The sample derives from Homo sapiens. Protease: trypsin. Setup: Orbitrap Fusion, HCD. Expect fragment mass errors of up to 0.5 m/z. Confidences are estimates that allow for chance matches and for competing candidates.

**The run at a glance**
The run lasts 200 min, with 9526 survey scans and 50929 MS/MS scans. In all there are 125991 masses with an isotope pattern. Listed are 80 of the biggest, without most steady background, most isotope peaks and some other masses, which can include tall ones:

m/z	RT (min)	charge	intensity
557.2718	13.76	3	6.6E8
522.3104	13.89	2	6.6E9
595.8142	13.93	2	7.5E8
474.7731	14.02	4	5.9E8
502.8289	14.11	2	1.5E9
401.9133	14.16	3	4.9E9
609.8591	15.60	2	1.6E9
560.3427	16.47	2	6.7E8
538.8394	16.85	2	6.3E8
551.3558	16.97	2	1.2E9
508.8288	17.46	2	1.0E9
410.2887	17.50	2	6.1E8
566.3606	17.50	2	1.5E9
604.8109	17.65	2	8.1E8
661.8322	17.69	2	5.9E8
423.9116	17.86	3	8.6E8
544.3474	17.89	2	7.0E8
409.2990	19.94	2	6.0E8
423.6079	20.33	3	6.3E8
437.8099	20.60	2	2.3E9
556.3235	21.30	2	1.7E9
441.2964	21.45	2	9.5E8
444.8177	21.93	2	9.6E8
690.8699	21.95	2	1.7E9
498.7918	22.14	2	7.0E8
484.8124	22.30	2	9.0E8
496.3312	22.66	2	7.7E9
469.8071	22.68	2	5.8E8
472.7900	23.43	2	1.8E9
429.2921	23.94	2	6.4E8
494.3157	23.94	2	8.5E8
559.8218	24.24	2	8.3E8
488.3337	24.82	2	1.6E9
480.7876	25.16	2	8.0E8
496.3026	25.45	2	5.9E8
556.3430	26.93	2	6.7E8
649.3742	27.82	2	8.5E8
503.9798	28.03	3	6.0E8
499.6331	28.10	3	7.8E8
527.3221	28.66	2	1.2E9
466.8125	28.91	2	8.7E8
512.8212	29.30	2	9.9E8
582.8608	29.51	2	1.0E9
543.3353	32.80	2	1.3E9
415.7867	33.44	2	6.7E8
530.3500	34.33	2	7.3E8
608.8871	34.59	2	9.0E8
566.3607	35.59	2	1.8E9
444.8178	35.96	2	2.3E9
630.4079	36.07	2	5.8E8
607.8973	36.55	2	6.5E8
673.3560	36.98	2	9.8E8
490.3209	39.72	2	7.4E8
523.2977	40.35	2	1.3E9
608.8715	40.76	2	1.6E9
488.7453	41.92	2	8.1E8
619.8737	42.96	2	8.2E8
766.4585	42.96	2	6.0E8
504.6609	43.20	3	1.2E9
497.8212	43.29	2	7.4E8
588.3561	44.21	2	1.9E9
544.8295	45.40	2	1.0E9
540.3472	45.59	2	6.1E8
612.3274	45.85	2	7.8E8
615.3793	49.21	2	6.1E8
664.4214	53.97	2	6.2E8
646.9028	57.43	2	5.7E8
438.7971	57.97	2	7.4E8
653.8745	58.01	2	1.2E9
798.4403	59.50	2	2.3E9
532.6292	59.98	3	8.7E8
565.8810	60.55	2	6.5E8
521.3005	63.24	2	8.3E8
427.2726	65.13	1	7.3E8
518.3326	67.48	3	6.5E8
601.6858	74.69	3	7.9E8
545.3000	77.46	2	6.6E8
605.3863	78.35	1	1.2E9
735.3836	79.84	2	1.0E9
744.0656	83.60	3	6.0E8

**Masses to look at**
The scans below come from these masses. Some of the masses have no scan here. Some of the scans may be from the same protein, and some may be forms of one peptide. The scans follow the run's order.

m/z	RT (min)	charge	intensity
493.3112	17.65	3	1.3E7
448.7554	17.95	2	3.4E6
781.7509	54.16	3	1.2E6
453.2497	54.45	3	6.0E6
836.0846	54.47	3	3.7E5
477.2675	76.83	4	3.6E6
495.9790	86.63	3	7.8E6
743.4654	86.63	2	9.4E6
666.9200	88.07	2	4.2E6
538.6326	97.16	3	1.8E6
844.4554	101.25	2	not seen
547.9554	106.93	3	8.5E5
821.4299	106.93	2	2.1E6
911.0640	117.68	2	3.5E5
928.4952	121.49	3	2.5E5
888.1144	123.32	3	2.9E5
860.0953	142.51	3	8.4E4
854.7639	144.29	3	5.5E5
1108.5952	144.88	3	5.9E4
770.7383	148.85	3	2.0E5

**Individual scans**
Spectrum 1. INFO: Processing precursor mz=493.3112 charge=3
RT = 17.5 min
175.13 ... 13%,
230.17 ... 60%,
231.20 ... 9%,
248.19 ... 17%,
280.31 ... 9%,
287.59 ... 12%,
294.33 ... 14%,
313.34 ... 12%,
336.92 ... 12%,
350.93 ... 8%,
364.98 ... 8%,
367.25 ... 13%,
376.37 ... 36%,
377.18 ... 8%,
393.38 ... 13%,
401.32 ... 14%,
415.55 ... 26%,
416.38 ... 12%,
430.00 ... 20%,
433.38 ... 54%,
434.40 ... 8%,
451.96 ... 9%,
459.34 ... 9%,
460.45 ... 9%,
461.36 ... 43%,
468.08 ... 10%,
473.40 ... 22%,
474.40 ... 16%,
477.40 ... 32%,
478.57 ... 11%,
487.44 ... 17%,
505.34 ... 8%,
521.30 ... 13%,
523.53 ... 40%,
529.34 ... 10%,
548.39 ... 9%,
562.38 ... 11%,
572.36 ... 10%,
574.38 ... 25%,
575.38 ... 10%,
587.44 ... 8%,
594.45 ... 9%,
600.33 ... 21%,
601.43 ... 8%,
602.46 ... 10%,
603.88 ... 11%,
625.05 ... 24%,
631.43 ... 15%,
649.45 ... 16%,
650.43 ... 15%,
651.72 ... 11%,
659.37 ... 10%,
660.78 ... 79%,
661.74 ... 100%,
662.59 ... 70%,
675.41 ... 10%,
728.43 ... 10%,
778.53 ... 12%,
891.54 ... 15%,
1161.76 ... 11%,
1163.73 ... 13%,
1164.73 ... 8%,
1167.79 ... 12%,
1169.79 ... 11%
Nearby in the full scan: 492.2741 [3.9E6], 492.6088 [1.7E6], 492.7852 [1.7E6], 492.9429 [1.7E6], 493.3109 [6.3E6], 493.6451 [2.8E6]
Sequences that fit:
1) (tmt)-K(tmt)LETDGK(tmt)	99%
Source protein: Protein SPT2 homolog (SPTY2D1, Q68D10)
Peaks accounted for: b1++ = 294.33; b2++ = 350.93; y1+ = 376.37; y1+ 13C = 377.18; y2+ = 433.38; y2+ 13C = 434.40; prec-H2O+++ = 487.44; b5++ = 523.53; y3+ = 548.39; b1+ = 587.44; y4+ = 649.45; y5+ = 778.53; y6+ = 891.54

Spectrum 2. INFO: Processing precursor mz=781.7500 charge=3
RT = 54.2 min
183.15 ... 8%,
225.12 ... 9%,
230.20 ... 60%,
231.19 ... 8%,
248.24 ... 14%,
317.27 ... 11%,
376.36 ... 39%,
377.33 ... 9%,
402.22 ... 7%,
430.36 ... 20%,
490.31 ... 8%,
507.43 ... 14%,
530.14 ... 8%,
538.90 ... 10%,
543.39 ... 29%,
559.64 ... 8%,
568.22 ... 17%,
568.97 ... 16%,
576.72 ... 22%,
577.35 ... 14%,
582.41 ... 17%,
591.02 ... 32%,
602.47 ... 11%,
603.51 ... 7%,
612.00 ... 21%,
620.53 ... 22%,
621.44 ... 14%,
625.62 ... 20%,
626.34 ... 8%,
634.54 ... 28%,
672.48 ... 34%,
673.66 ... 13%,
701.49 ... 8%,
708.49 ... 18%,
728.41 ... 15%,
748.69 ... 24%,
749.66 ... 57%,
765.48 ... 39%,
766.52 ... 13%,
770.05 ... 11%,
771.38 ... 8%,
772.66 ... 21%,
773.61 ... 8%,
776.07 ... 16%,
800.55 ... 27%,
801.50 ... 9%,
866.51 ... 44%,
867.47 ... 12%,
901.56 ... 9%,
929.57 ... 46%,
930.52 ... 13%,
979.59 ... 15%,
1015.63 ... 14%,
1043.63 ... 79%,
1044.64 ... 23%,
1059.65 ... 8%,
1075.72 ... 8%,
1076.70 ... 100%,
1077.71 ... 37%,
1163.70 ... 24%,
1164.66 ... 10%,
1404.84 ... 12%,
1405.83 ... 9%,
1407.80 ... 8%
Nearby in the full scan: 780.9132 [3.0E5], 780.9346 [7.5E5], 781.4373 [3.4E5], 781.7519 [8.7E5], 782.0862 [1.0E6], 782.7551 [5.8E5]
Sequences that fit:
1) (tmt)-SLLEQENHSPLTGSNMK(tmt)	99%
Source protein: SLIT and NTRK-like protein 6 (SLITRK6, Q9H5Y7)
Peaks accounted for: b1+ = 317.27; y1+ = 376.36; y1+ 13C = 377.33; a2+ = 402.22; b2+ = 430.36; y2-NH3+ or y7++ = 490.31; y2+ = 507.43; y8++ = 538.90; b3+ = 543.39; b8++ = 591.02; y3+ = 621.44; b9-H2O++ = 625.62; b9++ = 634.54; b4+ = 672.48; b4+ 13C = 673.66; y4+ = 708.49; y5+ = 765.48; y5+ 13C = 766.52; y12++ = 772.66; prec-H2O+++ = 776.07; b5+ = 800.55; b5+ 13C = 801.50; y6+ = 866.51; y6+ 13C = 867.47; b6+ = 929.57; b6+ 13C = 930.52; y7+ = 979.59; a7+ = 1015.63; b7+ = 1043.63; b7+ 13C = 1044.64; y8-NH3+ = 1059.65; y8+ = 1076.70; y8+ 13C = 1077.71; y9+ = 1163.70; y9+ 13C = 1164.66

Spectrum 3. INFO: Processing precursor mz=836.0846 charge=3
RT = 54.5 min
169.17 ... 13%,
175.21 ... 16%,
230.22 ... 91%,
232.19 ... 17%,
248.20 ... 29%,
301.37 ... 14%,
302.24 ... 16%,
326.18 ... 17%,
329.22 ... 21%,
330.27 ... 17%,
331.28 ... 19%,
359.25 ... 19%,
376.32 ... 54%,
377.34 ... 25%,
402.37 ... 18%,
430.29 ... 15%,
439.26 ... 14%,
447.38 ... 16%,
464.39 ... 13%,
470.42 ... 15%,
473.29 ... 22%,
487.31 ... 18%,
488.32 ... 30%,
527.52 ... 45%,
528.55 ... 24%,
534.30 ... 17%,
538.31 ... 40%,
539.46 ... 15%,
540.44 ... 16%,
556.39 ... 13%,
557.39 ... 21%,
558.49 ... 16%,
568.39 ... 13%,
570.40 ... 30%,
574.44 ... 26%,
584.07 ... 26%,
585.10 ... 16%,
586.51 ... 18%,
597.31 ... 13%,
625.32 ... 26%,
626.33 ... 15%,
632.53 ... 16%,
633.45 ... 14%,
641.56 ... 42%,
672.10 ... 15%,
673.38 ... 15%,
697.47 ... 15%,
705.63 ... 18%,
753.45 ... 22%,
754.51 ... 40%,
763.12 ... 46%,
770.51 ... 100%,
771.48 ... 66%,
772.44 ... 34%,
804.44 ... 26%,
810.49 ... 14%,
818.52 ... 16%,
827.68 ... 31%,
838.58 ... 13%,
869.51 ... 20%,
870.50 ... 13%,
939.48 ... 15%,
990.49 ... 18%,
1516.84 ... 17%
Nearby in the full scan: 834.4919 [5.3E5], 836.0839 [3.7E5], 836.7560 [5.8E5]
Sequences that fit:
1) (tmt)-EEHQGENLDENLVPVAAAEGR	99%
Source protein: E3 ubiquitin-protein ligase AMFR (AMFR, Q9UKV5)
Peaks accounted for: y1+ = 175.21; y2+ = 232.19; a1+ = 331.28; b1+ = 359.25; b6++ = 470.42; b2+ = 488.32; b7++ = 527.52; y6-H2O+ = 556.39; y6+ = 574.44; b8++ = 584.07; a3+ = 597.31; b3+ = 625.32; b9++ = 641.56; y7+ = 673.38; b4+ = 753.45; b11++ = 763.12; y8+ = 770.51; b5+ = 810.49; y9+ = 869.51; y9+ 13C = 870.50; b6+ = 939.48

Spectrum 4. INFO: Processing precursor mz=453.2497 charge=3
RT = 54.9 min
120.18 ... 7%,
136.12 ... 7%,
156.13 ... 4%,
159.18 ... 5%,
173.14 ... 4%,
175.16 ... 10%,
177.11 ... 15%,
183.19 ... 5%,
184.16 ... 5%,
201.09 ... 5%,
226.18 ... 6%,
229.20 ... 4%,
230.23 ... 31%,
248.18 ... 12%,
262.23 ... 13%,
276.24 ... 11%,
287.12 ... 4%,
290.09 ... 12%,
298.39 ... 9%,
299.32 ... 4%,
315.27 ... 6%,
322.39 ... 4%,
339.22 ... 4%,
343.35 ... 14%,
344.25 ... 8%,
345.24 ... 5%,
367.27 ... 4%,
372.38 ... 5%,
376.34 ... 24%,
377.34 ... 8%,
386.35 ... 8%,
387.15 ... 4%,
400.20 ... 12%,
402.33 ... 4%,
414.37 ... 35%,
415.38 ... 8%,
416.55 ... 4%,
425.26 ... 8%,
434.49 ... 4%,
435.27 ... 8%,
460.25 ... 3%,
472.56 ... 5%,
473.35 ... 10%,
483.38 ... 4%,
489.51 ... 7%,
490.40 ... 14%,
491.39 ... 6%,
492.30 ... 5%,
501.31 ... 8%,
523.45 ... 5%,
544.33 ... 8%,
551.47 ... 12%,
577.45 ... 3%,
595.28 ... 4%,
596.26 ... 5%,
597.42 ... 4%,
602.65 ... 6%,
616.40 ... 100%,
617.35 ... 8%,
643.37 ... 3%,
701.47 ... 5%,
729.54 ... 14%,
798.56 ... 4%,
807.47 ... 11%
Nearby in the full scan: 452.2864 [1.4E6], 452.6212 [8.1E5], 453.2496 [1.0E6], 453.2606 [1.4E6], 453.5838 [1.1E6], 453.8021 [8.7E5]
Sequences that fit: unassigned

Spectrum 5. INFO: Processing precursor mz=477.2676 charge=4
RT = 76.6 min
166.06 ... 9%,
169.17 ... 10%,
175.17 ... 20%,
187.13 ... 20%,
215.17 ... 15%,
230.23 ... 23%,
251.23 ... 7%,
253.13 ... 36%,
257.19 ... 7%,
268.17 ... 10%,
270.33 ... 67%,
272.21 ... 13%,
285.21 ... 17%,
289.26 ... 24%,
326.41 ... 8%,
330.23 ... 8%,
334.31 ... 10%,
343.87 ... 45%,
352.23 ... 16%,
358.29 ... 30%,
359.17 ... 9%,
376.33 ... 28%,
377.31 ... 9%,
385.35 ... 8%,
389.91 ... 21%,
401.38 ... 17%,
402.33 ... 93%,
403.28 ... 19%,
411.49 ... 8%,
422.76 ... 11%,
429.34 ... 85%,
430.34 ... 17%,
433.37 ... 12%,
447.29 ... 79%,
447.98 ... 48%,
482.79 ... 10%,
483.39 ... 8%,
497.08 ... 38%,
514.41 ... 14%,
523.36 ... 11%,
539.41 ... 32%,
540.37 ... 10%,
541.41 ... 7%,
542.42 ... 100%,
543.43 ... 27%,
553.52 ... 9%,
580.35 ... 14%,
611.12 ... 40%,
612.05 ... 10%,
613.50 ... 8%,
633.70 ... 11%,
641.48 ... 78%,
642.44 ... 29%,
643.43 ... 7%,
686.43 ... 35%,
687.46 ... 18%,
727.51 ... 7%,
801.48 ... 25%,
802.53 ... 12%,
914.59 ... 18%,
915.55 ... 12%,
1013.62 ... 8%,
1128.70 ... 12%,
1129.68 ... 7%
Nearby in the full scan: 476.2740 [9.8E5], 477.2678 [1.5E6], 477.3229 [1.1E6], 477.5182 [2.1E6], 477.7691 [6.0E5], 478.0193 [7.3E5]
Sequences that fit:
1) (tmt)-QALVHDVLDFHLNR	99%
Source protein: Sec1 family domain-containing protein 1 (SCFD1, Q8WVM8)
Peaks accounted for: y1+ = 175.17; y4++ = 270.33; y2-NH3+ = 272.21; y2+ = 289.26; a1+ = 330.23; y5++ = 343.87; b1+ = 358.29; b1+ 13C = 359.17; y3-NH3+ = 385.35; b5++ = 389.91; a2+ or y6++ = 401.38; y3+ = 402.33; y3+ 13C = 403.28; y10+++ = 422.76; b2+ = 429.34; b2+ 13C = 430.34; b6++ = 447.29; b7++ = 497.08; a3+ = 514.41; y4+ = 539.41; y4+ 13C = 540.37; b3+ = 542.42; b3+ 13C = 543.43; b8++ = 553.52; b9++ = 611.12; a4+ = 613.50; y10++ = 633.70; b4+ = 641.48; b4+ 13C = 642.44; y5+ = 686.43; y5+ 13C = 687.46; y6+ = 801.48; y6+ 13C = 802.53; y7+ = 914.59; y7+ 13C = 915.55; y8+ = 1013.62; y9+ = 1128.70; y9+ 13C = 1129.68

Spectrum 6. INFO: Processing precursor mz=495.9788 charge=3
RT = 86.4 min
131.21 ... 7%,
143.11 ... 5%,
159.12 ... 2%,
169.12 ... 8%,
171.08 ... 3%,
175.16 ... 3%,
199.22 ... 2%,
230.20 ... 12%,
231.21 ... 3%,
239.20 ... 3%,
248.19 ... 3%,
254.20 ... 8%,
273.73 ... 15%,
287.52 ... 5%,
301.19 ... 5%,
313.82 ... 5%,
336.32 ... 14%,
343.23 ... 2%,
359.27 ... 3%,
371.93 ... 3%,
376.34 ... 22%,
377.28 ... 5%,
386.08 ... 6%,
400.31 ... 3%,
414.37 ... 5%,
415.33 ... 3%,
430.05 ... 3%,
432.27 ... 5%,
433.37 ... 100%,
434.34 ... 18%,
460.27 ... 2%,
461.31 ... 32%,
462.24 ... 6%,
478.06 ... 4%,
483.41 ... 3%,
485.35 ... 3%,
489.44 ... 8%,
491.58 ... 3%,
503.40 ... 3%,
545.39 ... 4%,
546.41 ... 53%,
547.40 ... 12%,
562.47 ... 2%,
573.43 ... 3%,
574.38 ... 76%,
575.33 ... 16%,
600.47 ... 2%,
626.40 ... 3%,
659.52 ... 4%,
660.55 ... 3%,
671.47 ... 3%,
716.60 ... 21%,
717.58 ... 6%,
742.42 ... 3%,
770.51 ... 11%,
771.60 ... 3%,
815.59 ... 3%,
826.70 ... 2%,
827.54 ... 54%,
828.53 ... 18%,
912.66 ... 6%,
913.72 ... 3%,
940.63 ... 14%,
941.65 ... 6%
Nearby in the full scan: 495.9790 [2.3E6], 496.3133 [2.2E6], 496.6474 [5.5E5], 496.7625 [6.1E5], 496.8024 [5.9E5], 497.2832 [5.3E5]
Sequences that fit:
1) (tmt)-AC(cam)IPVGLLGK(tmt)	99%
Source protein: Probable ATP-dependent RNA helicase DDX27 (DDX27, Q96GQ7)
Peaks accounted for: y3++ = 273.73; b1+ = 301.19; b4++ = 336.32; y1+ = 376.34; y1+ 13C = 377.28; b6++ = 414.37; y2+ = 433.37; y2+ 13C = 434.34; b2+ = 461.31; b2+ 13C = 462.24; y3+ = 546.41; y3+ 13C = 547.40; b3+ = 574.38; b3+ 13C = 575.33; y4+ = 659.52; b4+ = 671.47; y5+ = 716.60; y5+ 13C = 717.58; b5+ = 770.51; b5+ 13C = 771.60; y6+ = 815.59; b6+ = 827.54; b6+ 13C = 828.53; y7+ = 912.66; y7+ 13C = 913.72; b7+ = 940.63; b7+ 13C = 941.65

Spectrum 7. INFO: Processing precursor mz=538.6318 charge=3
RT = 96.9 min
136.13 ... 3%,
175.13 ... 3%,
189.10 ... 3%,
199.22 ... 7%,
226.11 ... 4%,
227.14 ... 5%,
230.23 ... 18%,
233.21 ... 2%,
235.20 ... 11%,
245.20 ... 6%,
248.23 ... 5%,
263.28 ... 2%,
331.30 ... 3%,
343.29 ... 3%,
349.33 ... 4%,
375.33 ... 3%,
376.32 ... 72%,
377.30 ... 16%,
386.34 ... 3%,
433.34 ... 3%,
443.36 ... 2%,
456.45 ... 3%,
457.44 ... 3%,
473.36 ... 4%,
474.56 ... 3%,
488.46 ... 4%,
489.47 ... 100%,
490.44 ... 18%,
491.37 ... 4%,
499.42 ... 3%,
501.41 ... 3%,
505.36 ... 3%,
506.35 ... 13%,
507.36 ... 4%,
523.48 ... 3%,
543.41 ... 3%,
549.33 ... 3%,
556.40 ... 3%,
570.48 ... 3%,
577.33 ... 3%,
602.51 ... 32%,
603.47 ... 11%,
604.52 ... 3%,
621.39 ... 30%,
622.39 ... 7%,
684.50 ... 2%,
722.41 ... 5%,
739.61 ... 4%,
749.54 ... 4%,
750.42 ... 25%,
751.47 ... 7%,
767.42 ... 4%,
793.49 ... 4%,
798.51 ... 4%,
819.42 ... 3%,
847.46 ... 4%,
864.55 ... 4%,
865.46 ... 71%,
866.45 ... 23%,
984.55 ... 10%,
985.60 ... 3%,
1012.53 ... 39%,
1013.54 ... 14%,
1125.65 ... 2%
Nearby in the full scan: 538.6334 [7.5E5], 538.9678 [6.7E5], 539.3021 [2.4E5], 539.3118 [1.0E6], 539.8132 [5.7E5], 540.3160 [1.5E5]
Sequences that fit:
1) (tmt)-M(ox)AEC(cam)QFIIK(tmt)	99%
Source protein: Anoctamin-10 (ANO10, Q9NW15)
Peaks accounted for: a1+ = 349.33; y4++ = 375.33; y1+ = 376.32; b5++ = 433.34; y2+ = 489.47; y2+ 13C = 490.44; a3+ = 549.33; b3+ = 577.33; y3+ = 602.51; y3+ 13C = 603.47; y4+ = 749.54; b5-H2O+ = 847.46; b5+ = 865.46; b5+ 13C = 866.45; a6+ = 984.55; b6+ = 1012.53; b6+ 13C = 1013.54; b7+ = 1125.65

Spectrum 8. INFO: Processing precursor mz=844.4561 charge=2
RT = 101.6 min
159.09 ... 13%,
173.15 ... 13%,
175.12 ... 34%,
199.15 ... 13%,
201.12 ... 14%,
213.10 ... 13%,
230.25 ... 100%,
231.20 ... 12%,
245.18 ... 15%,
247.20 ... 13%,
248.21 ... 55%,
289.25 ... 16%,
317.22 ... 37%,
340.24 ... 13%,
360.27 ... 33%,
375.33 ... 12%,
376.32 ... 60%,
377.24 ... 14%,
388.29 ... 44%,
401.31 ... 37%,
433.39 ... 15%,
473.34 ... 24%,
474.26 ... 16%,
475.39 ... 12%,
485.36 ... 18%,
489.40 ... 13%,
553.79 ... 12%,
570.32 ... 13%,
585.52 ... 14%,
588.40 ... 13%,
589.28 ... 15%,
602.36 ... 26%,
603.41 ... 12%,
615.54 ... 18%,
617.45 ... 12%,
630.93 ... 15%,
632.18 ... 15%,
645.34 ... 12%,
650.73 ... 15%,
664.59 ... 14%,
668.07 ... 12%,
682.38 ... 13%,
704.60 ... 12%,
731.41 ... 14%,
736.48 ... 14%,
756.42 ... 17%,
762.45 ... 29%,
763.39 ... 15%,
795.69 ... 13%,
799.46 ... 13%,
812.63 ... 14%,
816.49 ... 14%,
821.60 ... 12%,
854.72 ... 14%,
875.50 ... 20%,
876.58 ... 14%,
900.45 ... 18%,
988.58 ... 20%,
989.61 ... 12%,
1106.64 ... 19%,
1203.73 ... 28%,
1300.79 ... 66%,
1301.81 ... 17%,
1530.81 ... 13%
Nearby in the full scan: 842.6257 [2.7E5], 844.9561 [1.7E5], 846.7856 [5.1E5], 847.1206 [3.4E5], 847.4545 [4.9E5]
Sequences that fit:
1) (tmt)-SAPPPMNFTDLLR	85%
Source protein: Protein SPT2 homolog (SPTY2D1, Q68D10)
Peaks accounted for: y1+ = 175.12; a1+ = 289.25; b1+ = 317.22; a2+ = 360.27; b2+ = 388.29; y3+ = 401.31; b3+ = 485.36; y9++ = 553.79; y10++ = 602.36; y5+ = 617.45; y9+ = 1106.64; y10+ = 1203.73; y11+ = 1300.79; y11+ 13C = 1301.81

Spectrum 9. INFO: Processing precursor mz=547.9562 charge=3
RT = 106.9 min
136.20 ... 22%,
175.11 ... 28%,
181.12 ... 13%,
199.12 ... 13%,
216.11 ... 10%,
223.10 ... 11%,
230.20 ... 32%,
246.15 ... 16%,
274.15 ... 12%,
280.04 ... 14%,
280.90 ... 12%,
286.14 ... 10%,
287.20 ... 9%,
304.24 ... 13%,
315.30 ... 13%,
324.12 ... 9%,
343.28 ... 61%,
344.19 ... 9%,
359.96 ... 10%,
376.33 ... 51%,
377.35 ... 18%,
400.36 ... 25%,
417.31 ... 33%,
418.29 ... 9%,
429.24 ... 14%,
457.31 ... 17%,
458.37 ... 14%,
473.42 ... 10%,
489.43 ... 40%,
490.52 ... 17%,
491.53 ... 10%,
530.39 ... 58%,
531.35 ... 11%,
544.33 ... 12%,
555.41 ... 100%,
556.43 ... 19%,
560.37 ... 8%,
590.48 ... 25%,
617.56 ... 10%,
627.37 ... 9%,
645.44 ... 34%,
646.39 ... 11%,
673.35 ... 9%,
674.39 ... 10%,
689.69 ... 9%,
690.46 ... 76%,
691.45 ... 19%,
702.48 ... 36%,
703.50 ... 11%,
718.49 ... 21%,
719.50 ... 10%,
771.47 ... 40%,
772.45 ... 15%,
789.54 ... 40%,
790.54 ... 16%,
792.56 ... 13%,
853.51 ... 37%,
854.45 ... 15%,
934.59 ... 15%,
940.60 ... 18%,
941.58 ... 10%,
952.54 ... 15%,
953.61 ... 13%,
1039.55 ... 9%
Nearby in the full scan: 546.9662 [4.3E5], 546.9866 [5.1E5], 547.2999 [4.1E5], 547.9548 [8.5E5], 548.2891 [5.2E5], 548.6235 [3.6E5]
Sequences that fit:
1) (tmt)-LPDFSYC(cam)ILER	99%
Source protein: General transcription factor 3C polypeptide 1 (GTF3C1, Q12789)
Peaks accounted for: immonium Y = 136.20; y1+ = 175.11; y2+ = 304.24; a1+ = 315.30; b1+ = 343.28; y3+ = 417.31; y3+ 13C = 418.29; y4+ = 530.39; y4+ 13C = 531.35; y8++ = 544.33; b3+ = 555.41; b3+ 13C = 556.43; y5+ = 690.46; y5+ 13C = 691.45; b4+ = 702.48; b4+ 13C = 703.50; b5-H2O+ = 771.47; b5-H2O+ 13C = 772.45; b5+ = 789.54; b5+ 13C = 790.54; y6+ = 853.51; y6+ 13C = 854.45; b6-H2O+ = 934.59; y7+ = 940.60; y7+ 13C = 941.58; b6+ = 952.54

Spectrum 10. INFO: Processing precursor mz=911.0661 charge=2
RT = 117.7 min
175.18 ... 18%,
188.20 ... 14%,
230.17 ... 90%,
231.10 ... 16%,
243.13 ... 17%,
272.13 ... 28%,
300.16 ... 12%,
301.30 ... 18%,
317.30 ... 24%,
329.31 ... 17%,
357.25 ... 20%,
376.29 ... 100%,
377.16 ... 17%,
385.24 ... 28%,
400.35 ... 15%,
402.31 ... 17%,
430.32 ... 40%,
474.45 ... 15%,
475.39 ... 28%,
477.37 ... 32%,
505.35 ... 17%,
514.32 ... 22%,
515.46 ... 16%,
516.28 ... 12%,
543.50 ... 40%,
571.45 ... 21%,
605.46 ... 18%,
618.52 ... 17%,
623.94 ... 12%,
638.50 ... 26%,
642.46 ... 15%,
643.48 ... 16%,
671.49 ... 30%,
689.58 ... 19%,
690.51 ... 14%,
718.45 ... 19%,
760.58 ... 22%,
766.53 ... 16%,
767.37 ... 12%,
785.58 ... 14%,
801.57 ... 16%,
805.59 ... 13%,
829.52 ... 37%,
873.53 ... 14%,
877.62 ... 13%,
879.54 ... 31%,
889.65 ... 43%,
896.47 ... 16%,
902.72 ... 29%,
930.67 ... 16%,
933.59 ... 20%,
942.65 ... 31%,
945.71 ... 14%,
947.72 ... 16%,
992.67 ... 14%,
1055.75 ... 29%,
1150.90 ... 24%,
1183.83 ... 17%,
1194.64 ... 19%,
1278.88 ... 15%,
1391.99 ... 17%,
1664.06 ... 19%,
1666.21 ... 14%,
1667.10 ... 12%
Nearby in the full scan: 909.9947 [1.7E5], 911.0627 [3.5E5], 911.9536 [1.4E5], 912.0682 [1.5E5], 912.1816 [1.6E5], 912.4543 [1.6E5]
Sequences that fit:
1) (tmt)-SLLQGTILQYVK(tmt)	99%
Source protein: Cytoplasmic FMR1-interacting protein 1 (CYFIP1, Q7L576) (or a close relative)
Peaks accounted for: b1+ = 317.30; y1+ = 376.29; y1+ 13C = 377.16; a2+ = 402.31; b2+ = 430.32; y2+ = 475.39; b3+ = 543.50; y3+ = 638.50; a4+ = 643.48; b4+ = 671.49; y4+ = 766.53; a6+ = 801.57; b6+ = 829.52; y5+ = 879.54; b7+ = 942.65; y6+ = 992.67; b8+ = 1055.75; y8+ = 1150.90; b9+ = 1183.83; y9+ = 1278.88; y10+ = 1391.99

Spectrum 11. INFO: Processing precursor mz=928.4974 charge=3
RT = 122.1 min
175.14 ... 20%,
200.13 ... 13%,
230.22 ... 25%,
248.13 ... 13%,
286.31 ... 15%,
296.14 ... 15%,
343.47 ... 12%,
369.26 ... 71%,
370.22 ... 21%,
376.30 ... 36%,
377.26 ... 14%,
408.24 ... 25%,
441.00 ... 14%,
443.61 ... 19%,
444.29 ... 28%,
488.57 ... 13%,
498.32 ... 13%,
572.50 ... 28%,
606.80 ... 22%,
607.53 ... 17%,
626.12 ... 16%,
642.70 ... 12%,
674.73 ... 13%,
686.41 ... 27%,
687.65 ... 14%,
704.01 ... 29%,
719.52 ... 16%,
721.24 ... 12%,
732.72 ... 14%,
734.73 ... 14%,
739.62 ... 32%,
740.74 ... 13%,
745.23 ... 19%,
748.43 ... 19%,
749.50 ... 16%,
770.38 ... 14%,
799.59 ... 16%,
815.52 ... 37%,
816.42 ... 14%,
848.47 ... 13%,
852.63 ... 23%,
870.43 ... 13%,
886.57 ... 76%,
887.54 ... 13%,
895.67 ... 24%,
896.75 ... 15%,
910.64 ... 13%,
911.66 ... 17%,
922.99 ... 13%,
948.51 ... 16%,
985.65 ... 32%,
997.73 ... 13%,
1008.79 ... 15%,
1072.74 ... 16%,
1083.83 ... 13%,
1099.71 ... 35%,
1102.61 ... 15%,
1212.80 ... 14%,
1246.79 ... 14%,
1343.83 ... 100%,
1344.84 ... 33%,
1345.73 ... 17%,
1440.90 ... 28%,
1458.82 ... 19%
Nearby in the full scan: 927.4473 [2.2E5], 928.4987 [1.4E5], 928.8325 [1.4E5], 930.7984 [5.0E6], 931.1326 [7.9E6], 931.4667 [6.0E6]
Sequences that fit: unassigned

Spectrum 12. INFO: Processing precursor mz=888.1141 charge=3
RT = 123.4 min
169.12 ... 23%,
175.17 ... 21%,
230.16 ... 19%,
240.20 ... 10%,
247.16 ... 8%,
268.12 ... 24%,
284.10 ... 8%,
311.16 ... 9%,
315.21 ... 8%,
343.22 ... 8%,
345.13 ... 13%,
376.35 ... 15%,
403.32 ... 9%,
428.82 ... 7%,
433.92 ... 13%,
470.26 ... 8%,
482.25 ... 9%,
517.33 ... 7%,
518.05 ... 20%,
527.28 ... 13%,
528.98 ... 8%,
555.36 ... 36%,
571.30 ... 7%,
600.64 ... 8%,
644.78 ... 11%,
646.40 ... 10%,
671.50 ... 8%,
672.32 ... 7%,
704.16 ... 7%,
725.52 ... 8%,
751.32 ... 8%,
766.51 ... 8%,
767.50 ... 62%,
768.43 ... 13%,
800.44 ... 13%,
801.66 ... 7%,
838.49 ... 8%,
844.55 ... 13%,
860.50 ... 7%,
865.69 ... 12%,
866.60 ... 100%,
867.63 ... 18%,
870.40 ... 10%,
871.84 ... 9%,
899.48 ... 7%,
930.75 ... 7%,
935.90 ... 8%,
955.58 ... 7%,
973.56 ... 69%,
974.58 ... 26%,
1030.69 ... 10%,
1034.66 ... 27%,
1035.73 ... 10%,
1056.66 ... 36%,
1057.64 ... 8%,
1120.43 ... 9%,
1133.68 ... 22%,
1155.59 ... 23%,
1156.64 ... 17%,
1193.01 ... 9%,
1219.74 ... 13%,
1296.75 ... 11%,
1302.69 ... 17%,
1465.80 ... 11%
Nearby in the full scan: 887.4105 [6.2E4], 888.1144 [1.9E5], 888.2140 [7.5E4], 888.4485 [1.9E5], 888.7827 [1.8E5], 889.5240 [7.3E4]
Sequences that fit:
1) (tmt)-DPIPDVPAVYFVM(ox)PTEENIDR	99%
Source protein: Sec1 family domain-containing protein 1 (SCFD1, Q8WVM8)
Peaks accounted for: y1+ = 175.17; b1+ = 345.13; y3+ = 403.32; b6++ = 433.92; y4+ = 517.33; b8++ = 518.05; b3+ = 555.36; y5+ = 646.40; b5+ = 767.50; b5+ 13C = 768.43; a6+ = 838.49; b6+ = 866.60; b6+ 13C = 867.63; y8-H2O+ = 955.58; y8+ = 973.56; y8+ 13C = 974.58; b8+ = 1034.66; b8+ 13C = 1035.73; y9+ = 1120.43; b9+ = 1133.68; y10+ = 1219.74; b10+ = 1296.75

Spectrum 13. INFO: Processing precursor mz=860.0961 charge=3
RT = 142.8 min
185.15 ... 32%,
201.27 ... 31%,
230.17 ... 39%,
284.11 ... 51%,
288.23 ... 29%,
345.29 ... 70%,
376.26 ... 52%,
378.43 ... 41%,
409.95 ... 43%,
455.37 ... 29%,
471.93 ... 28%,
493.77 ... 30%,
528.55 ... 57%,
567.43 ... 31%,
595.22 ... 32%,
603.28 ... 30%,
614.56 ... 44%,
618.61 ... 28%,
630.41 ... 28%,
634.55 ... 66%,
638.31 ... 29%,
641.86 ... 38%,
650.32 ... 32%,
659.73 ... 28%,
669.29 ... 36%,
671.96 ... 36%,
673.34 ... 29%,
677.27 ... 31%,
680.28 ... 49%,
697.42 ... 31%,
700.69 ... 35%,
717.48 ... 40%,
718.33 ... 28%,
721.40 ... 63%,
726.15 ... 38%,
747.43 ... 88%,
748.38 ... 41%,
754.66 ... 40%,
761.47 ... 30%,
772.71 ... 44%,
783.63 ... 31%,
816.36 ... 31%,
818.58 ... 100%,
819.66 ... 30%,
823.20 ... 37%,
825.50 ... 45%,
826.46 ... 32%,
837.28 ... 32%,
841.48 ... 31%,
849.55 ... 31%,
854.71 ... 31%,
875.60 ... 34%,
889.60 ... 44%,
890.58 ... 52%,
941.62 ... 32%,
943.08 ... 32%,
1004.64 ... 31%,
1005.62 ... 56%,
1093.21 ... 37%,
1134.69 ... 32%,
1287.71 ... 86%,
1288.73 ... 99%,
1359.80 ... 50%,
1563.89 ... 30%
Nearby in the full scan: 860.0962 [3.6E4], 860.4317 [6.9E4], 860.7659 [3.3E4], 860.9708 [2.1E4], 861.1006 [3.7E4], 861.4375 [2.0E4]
Sequences that fit:
1) (tmt)-M(ox)GSLLAATTEAPGEYFFSDGIR	99%
Source protein: Inosine-5'-monophosphate dehydrogenase 2 (IMPDH2, P12268)
Peaks accounted for: y2+ = 288.23; y3+ = 345.29; b4+ = 634.55; y12++ = 680.28; b5+ = 747.43; b5+ 13C = 748.38; b6+ = 818.58; b6+ 13C = 819.66; y7+ = 841.48; b7+ = 889.60; b16++ = 943.08; y8+ = 1004.64; y11+ = 1287.71

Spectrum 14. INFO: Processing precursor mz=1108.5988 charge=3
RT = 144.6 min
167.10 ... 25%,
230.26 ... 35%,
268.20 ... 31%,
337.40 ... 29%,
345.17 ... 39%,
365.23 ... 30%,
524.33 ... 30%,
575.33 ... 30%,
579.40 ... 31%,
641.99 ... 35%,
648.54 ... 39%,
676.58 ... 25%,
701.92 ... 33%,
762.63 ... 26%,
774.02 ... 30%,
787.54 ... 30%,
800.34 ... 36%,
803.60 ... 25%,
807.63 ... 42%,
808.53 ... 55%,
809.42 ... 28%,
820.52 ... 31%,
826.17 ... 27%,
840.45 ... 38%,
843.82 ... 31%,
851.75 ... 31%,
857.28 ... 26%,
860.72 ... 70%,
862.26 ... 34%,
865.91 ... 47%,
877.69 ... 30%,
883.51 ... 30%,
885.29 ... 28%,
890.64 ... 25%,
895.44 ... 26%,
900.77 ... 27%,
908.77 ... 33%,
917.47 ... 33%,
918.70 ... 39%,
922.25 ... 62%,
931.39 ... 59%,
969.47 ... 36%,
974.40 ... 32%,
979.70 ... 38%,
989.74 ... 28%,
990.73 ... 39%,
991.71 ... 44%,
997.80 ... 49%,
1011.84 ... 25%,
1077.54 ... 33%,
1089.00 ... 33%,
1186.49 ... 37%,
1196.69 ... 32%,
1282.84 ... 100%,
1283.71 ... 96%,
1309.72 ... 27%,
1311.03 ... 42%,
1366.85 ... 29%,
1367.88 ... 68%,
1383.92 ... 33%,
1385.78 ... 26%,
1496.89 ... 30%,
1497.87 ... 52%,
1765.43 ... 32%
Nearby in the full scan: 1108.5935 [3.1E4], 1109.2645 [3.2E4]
Sequences that fit:
1) (tmt)-N(deam)FSGTASTSLLGPPPGLLTPPVATELSQNAR	98%
Source protein: Cell cycle and apoptosis regulator protein 2 (CCAR2, Q8N163)
Peaks accounted for: b1+ = 345.17; y5+ = 575.33; b3+ = 579.40; y12++ = 641.99; b6+ = 808.53; b6+ 13C = 809.42; b15-H2O++ = 820.52; b7-H2O+ = 877.69; b7+ = 895.44; y8-H2O+ = 900.77; y8+ = 918.70; y18++ = 931.39; y19++ = 979.70; y9+ = 989.74; b10+ = 1196.69; y12+ = 1282.84; y12+ 13C = 1283.71; b11+ = 1309.72; y13+ = 1383.92; y14+ = 1496.89

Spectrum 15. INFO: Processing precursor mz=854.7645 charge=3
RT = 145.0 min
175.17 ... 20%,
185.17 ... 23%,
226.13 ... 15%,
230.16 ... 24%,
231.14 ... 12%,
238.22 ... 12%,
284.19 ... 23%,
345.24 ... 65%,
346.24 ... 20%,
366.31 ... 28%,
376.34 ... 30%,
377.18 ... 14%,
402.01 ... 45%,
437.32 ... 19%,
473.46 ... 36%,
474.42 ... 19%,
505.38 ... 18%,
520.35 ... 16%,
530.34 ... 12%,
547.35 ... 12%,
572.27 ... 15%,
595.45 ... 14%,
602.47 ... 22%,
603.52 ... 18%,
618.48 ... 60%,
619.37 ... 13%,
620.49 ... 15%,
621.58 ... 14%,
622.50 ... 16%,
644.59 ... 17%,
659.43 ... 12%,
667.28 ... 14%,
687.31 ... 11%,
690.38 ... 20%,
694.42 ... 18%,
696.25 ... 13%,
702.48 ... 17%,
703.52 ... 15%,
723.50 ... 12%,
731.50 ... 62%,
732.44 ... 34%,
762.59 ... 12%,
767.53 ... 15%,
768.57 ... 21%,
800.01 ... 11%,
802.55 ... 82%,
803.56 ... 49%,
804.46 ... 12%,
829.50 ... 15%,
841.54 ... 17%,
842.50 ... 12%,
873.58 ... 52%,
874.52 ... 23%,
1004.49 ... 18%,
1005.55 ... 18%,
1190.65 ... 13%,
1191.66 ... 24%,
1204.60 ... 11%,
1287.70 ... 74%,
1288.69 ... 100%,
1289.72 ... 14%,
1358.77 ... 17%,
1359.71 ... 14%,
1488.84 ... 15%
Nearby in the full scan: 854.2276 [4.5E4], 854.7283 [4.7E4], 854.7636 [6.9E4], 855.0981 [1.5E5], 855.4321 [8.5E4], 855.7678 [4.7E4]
Against scan 13, this peptide measures about 15.99 Da lighter. Shared peaks include that scan's y3+, y7+, y8+ and y11+. Shifted by that mass: scan 13's b4+ to 618.48, b5+ to 731.50, b6+ to 802.55, b7+ to 873.58.
Sequences that fit:
1) (tmt)-MGSLLAATTEAPGEYFFSDGIR	99%
Source protein: Inosine-5'-monophosphate dehydrogenase 2 (IMPDH2, P12268)
Peaks accounted for: y1+ = 175.17; y3+ = 345.24; b6++ = 402.01; b3+ = 505.38; y5-NH3+ = 530.34; y5+ = 547.35; b4+ = 618.48; b4+ 13C = 619.37; y11++ = 644.59; y6+ = 694.42; b5+ = 731.50; b5+ 13C = 732.44; b6+ = 802.55; b6+ 13C = 803.56; y7+ = 841.54; y7+ 13C = 842.50; b7+ = 873.58; b7+ 13C = 874.52; y8+ = 1004.49; y10+ = 1190.65; b10+ = 1204.60; y11+ = 1287.70; y12+ = 1358.77; y12+ 13C = 1359.71

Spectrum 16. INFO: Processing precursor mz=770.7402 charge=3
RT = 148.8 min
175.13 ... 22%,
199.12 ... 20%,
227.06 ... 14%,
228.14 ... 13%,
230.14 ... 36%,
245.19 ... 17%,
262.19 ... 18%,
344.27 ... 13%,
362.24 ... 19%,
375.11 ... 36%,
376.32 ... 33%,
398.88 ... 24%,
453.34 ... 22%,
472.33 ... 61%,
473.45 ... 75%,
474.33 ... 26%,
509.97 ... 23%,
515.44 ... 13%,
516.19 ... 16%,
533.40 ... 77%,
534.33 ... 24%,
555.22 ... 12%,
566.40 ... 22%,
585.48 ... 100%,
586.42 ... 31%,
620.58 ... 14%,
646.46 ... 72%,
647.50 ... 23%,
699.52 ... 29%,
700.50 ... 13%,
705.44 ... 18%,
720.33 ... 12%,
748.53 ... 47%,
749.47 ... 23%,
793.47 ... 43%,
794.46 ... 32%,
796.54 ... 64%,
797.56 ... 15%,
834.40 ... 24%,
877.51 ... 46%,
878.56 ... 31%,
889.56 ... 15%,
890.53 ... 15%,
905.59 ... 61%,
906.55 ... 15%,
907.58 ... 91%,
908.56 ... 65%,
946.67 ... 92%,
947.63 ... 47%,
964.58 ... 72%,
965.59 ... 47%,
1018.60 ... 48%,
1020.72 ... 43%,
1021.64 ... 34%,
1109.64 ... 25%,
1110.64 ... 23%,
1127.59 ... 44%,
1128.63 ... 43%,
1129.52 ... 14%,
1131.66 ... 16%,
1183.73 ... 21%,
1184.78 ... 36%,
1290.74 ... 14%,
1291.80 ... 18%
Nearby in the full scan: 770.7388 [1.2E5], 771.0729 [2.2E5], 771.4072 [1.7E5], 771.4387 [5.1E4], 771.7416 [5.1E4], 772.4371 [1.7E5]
Sequences that fit:
1) (tmt)-NQLYESYYLNFISAISR	99%
Source protein: Sec1 family domain-containing protein 1 (SCFD1, Q8WVM8)
Peaks accounted for: y1+ = 175.13; y2-NH3+ = 245.19; y2+ = 262.19; b1+ = 344.27; b2+ = 472.33; y5-H2O+ = 515.44; y5+ = 533.40; y5+ 13C = 534.33; b3+ = 585.48; b3+ 13C = 586.42; y6+ = 646.46; y6+ 13C = 647.50; b4+ = 748.53; b4+ 13C = 749.47; y7+ = 793.47; b5+ = 877.51; b5+ 13C = 878.56; b12++ or y8-H2O+ = 889.56; y8-NH3+ = 890.53; y8+ = 907.58; y8+ 13C = 908.56; b6+ = 964.58; b6+ 13C = 965.59; y9+ = 1020.72; y9+ 13C = 1021.64; b7-H2O+ = 1109.64; b7+ = 1127.59; y10+ = 1183.73; b8+ = 1290.74

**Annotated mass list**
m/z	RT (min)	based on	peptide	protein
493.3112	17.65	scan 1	(tmt)-K(tmt)LETDGK(tmt)	SPTY2D1
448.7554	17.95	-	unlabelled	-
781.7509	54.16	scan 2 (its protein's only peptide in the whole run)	(tmt)-SLLEQENHSPLTGSNMK(tmt)	SLITRK6 (rests on one peptide)
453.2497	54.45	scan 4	unlabelled	-
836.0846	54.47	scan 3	(tmt)-EEHQGENLDENLVPVAAAEGR	AMFR
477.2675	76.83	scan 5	(tmt)-QALVHDVLDFHLNR	SCFD1
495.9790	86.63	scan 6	(tmt)-AC(cam)IPVGLLGK(tmt)	DDX27
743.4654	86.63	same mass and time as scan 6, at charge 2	(tmt)-AC(cam)IPVGLLGK(tmt)	DDX27
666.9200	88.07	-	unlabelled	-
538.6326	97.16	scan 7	(tmt)-M(ox)AEC(cam)QFIIK(tmt)	ANO10
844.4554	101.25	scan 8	(tmt)-SAPPPMNFTDLLR	SPTY2D1
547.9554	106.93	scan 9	(tmt)-LPDFSYC(cam)ILER	GTF3C1
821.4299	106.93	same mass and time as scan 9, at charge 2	(tmt)-LPDFSYC(cam)ILER	GTF3C1
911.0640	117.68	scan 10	(tmt)-SLLQGTILQYVK(tmt)	CYFIP1 (or a close relative)
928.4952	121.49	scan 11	unlabelled	-
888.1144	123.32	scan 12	(tmt)-DPIPDVPAVYFVM(ox)PTEENIDR	SCFD1
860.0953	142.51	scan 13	(tmt)-M(ox)GSLLAATTEAPGEYFFSDGIR	IMPDH2
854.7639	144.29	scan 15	(tmt)-MGSLLAATTEAPGEYFFSDGIR	IMPDH2
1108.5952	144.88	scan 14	(tmt)-N(deam)FSGTASTSLLGPPPGLLTPPVATELSQNAR	CCAR2
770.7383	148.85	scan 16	(tmt)-NQLYESYYLNFISAISR	SCFD1

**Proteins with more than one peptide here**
- Scans 1 and 8: 2 peptides of Protein SPT2 homolog (SPTY2D1, Q68D10). These scans cover residues 162-174 and 216-222 of its 685 residues.
- Scans 5, 12 and 16: 3 peptides of Sec1 family domain-containing protein 1 (SCFD1, Q8WVM8). These scans cover residues 81-101, 108-124 and 278-291 of its 642 residues.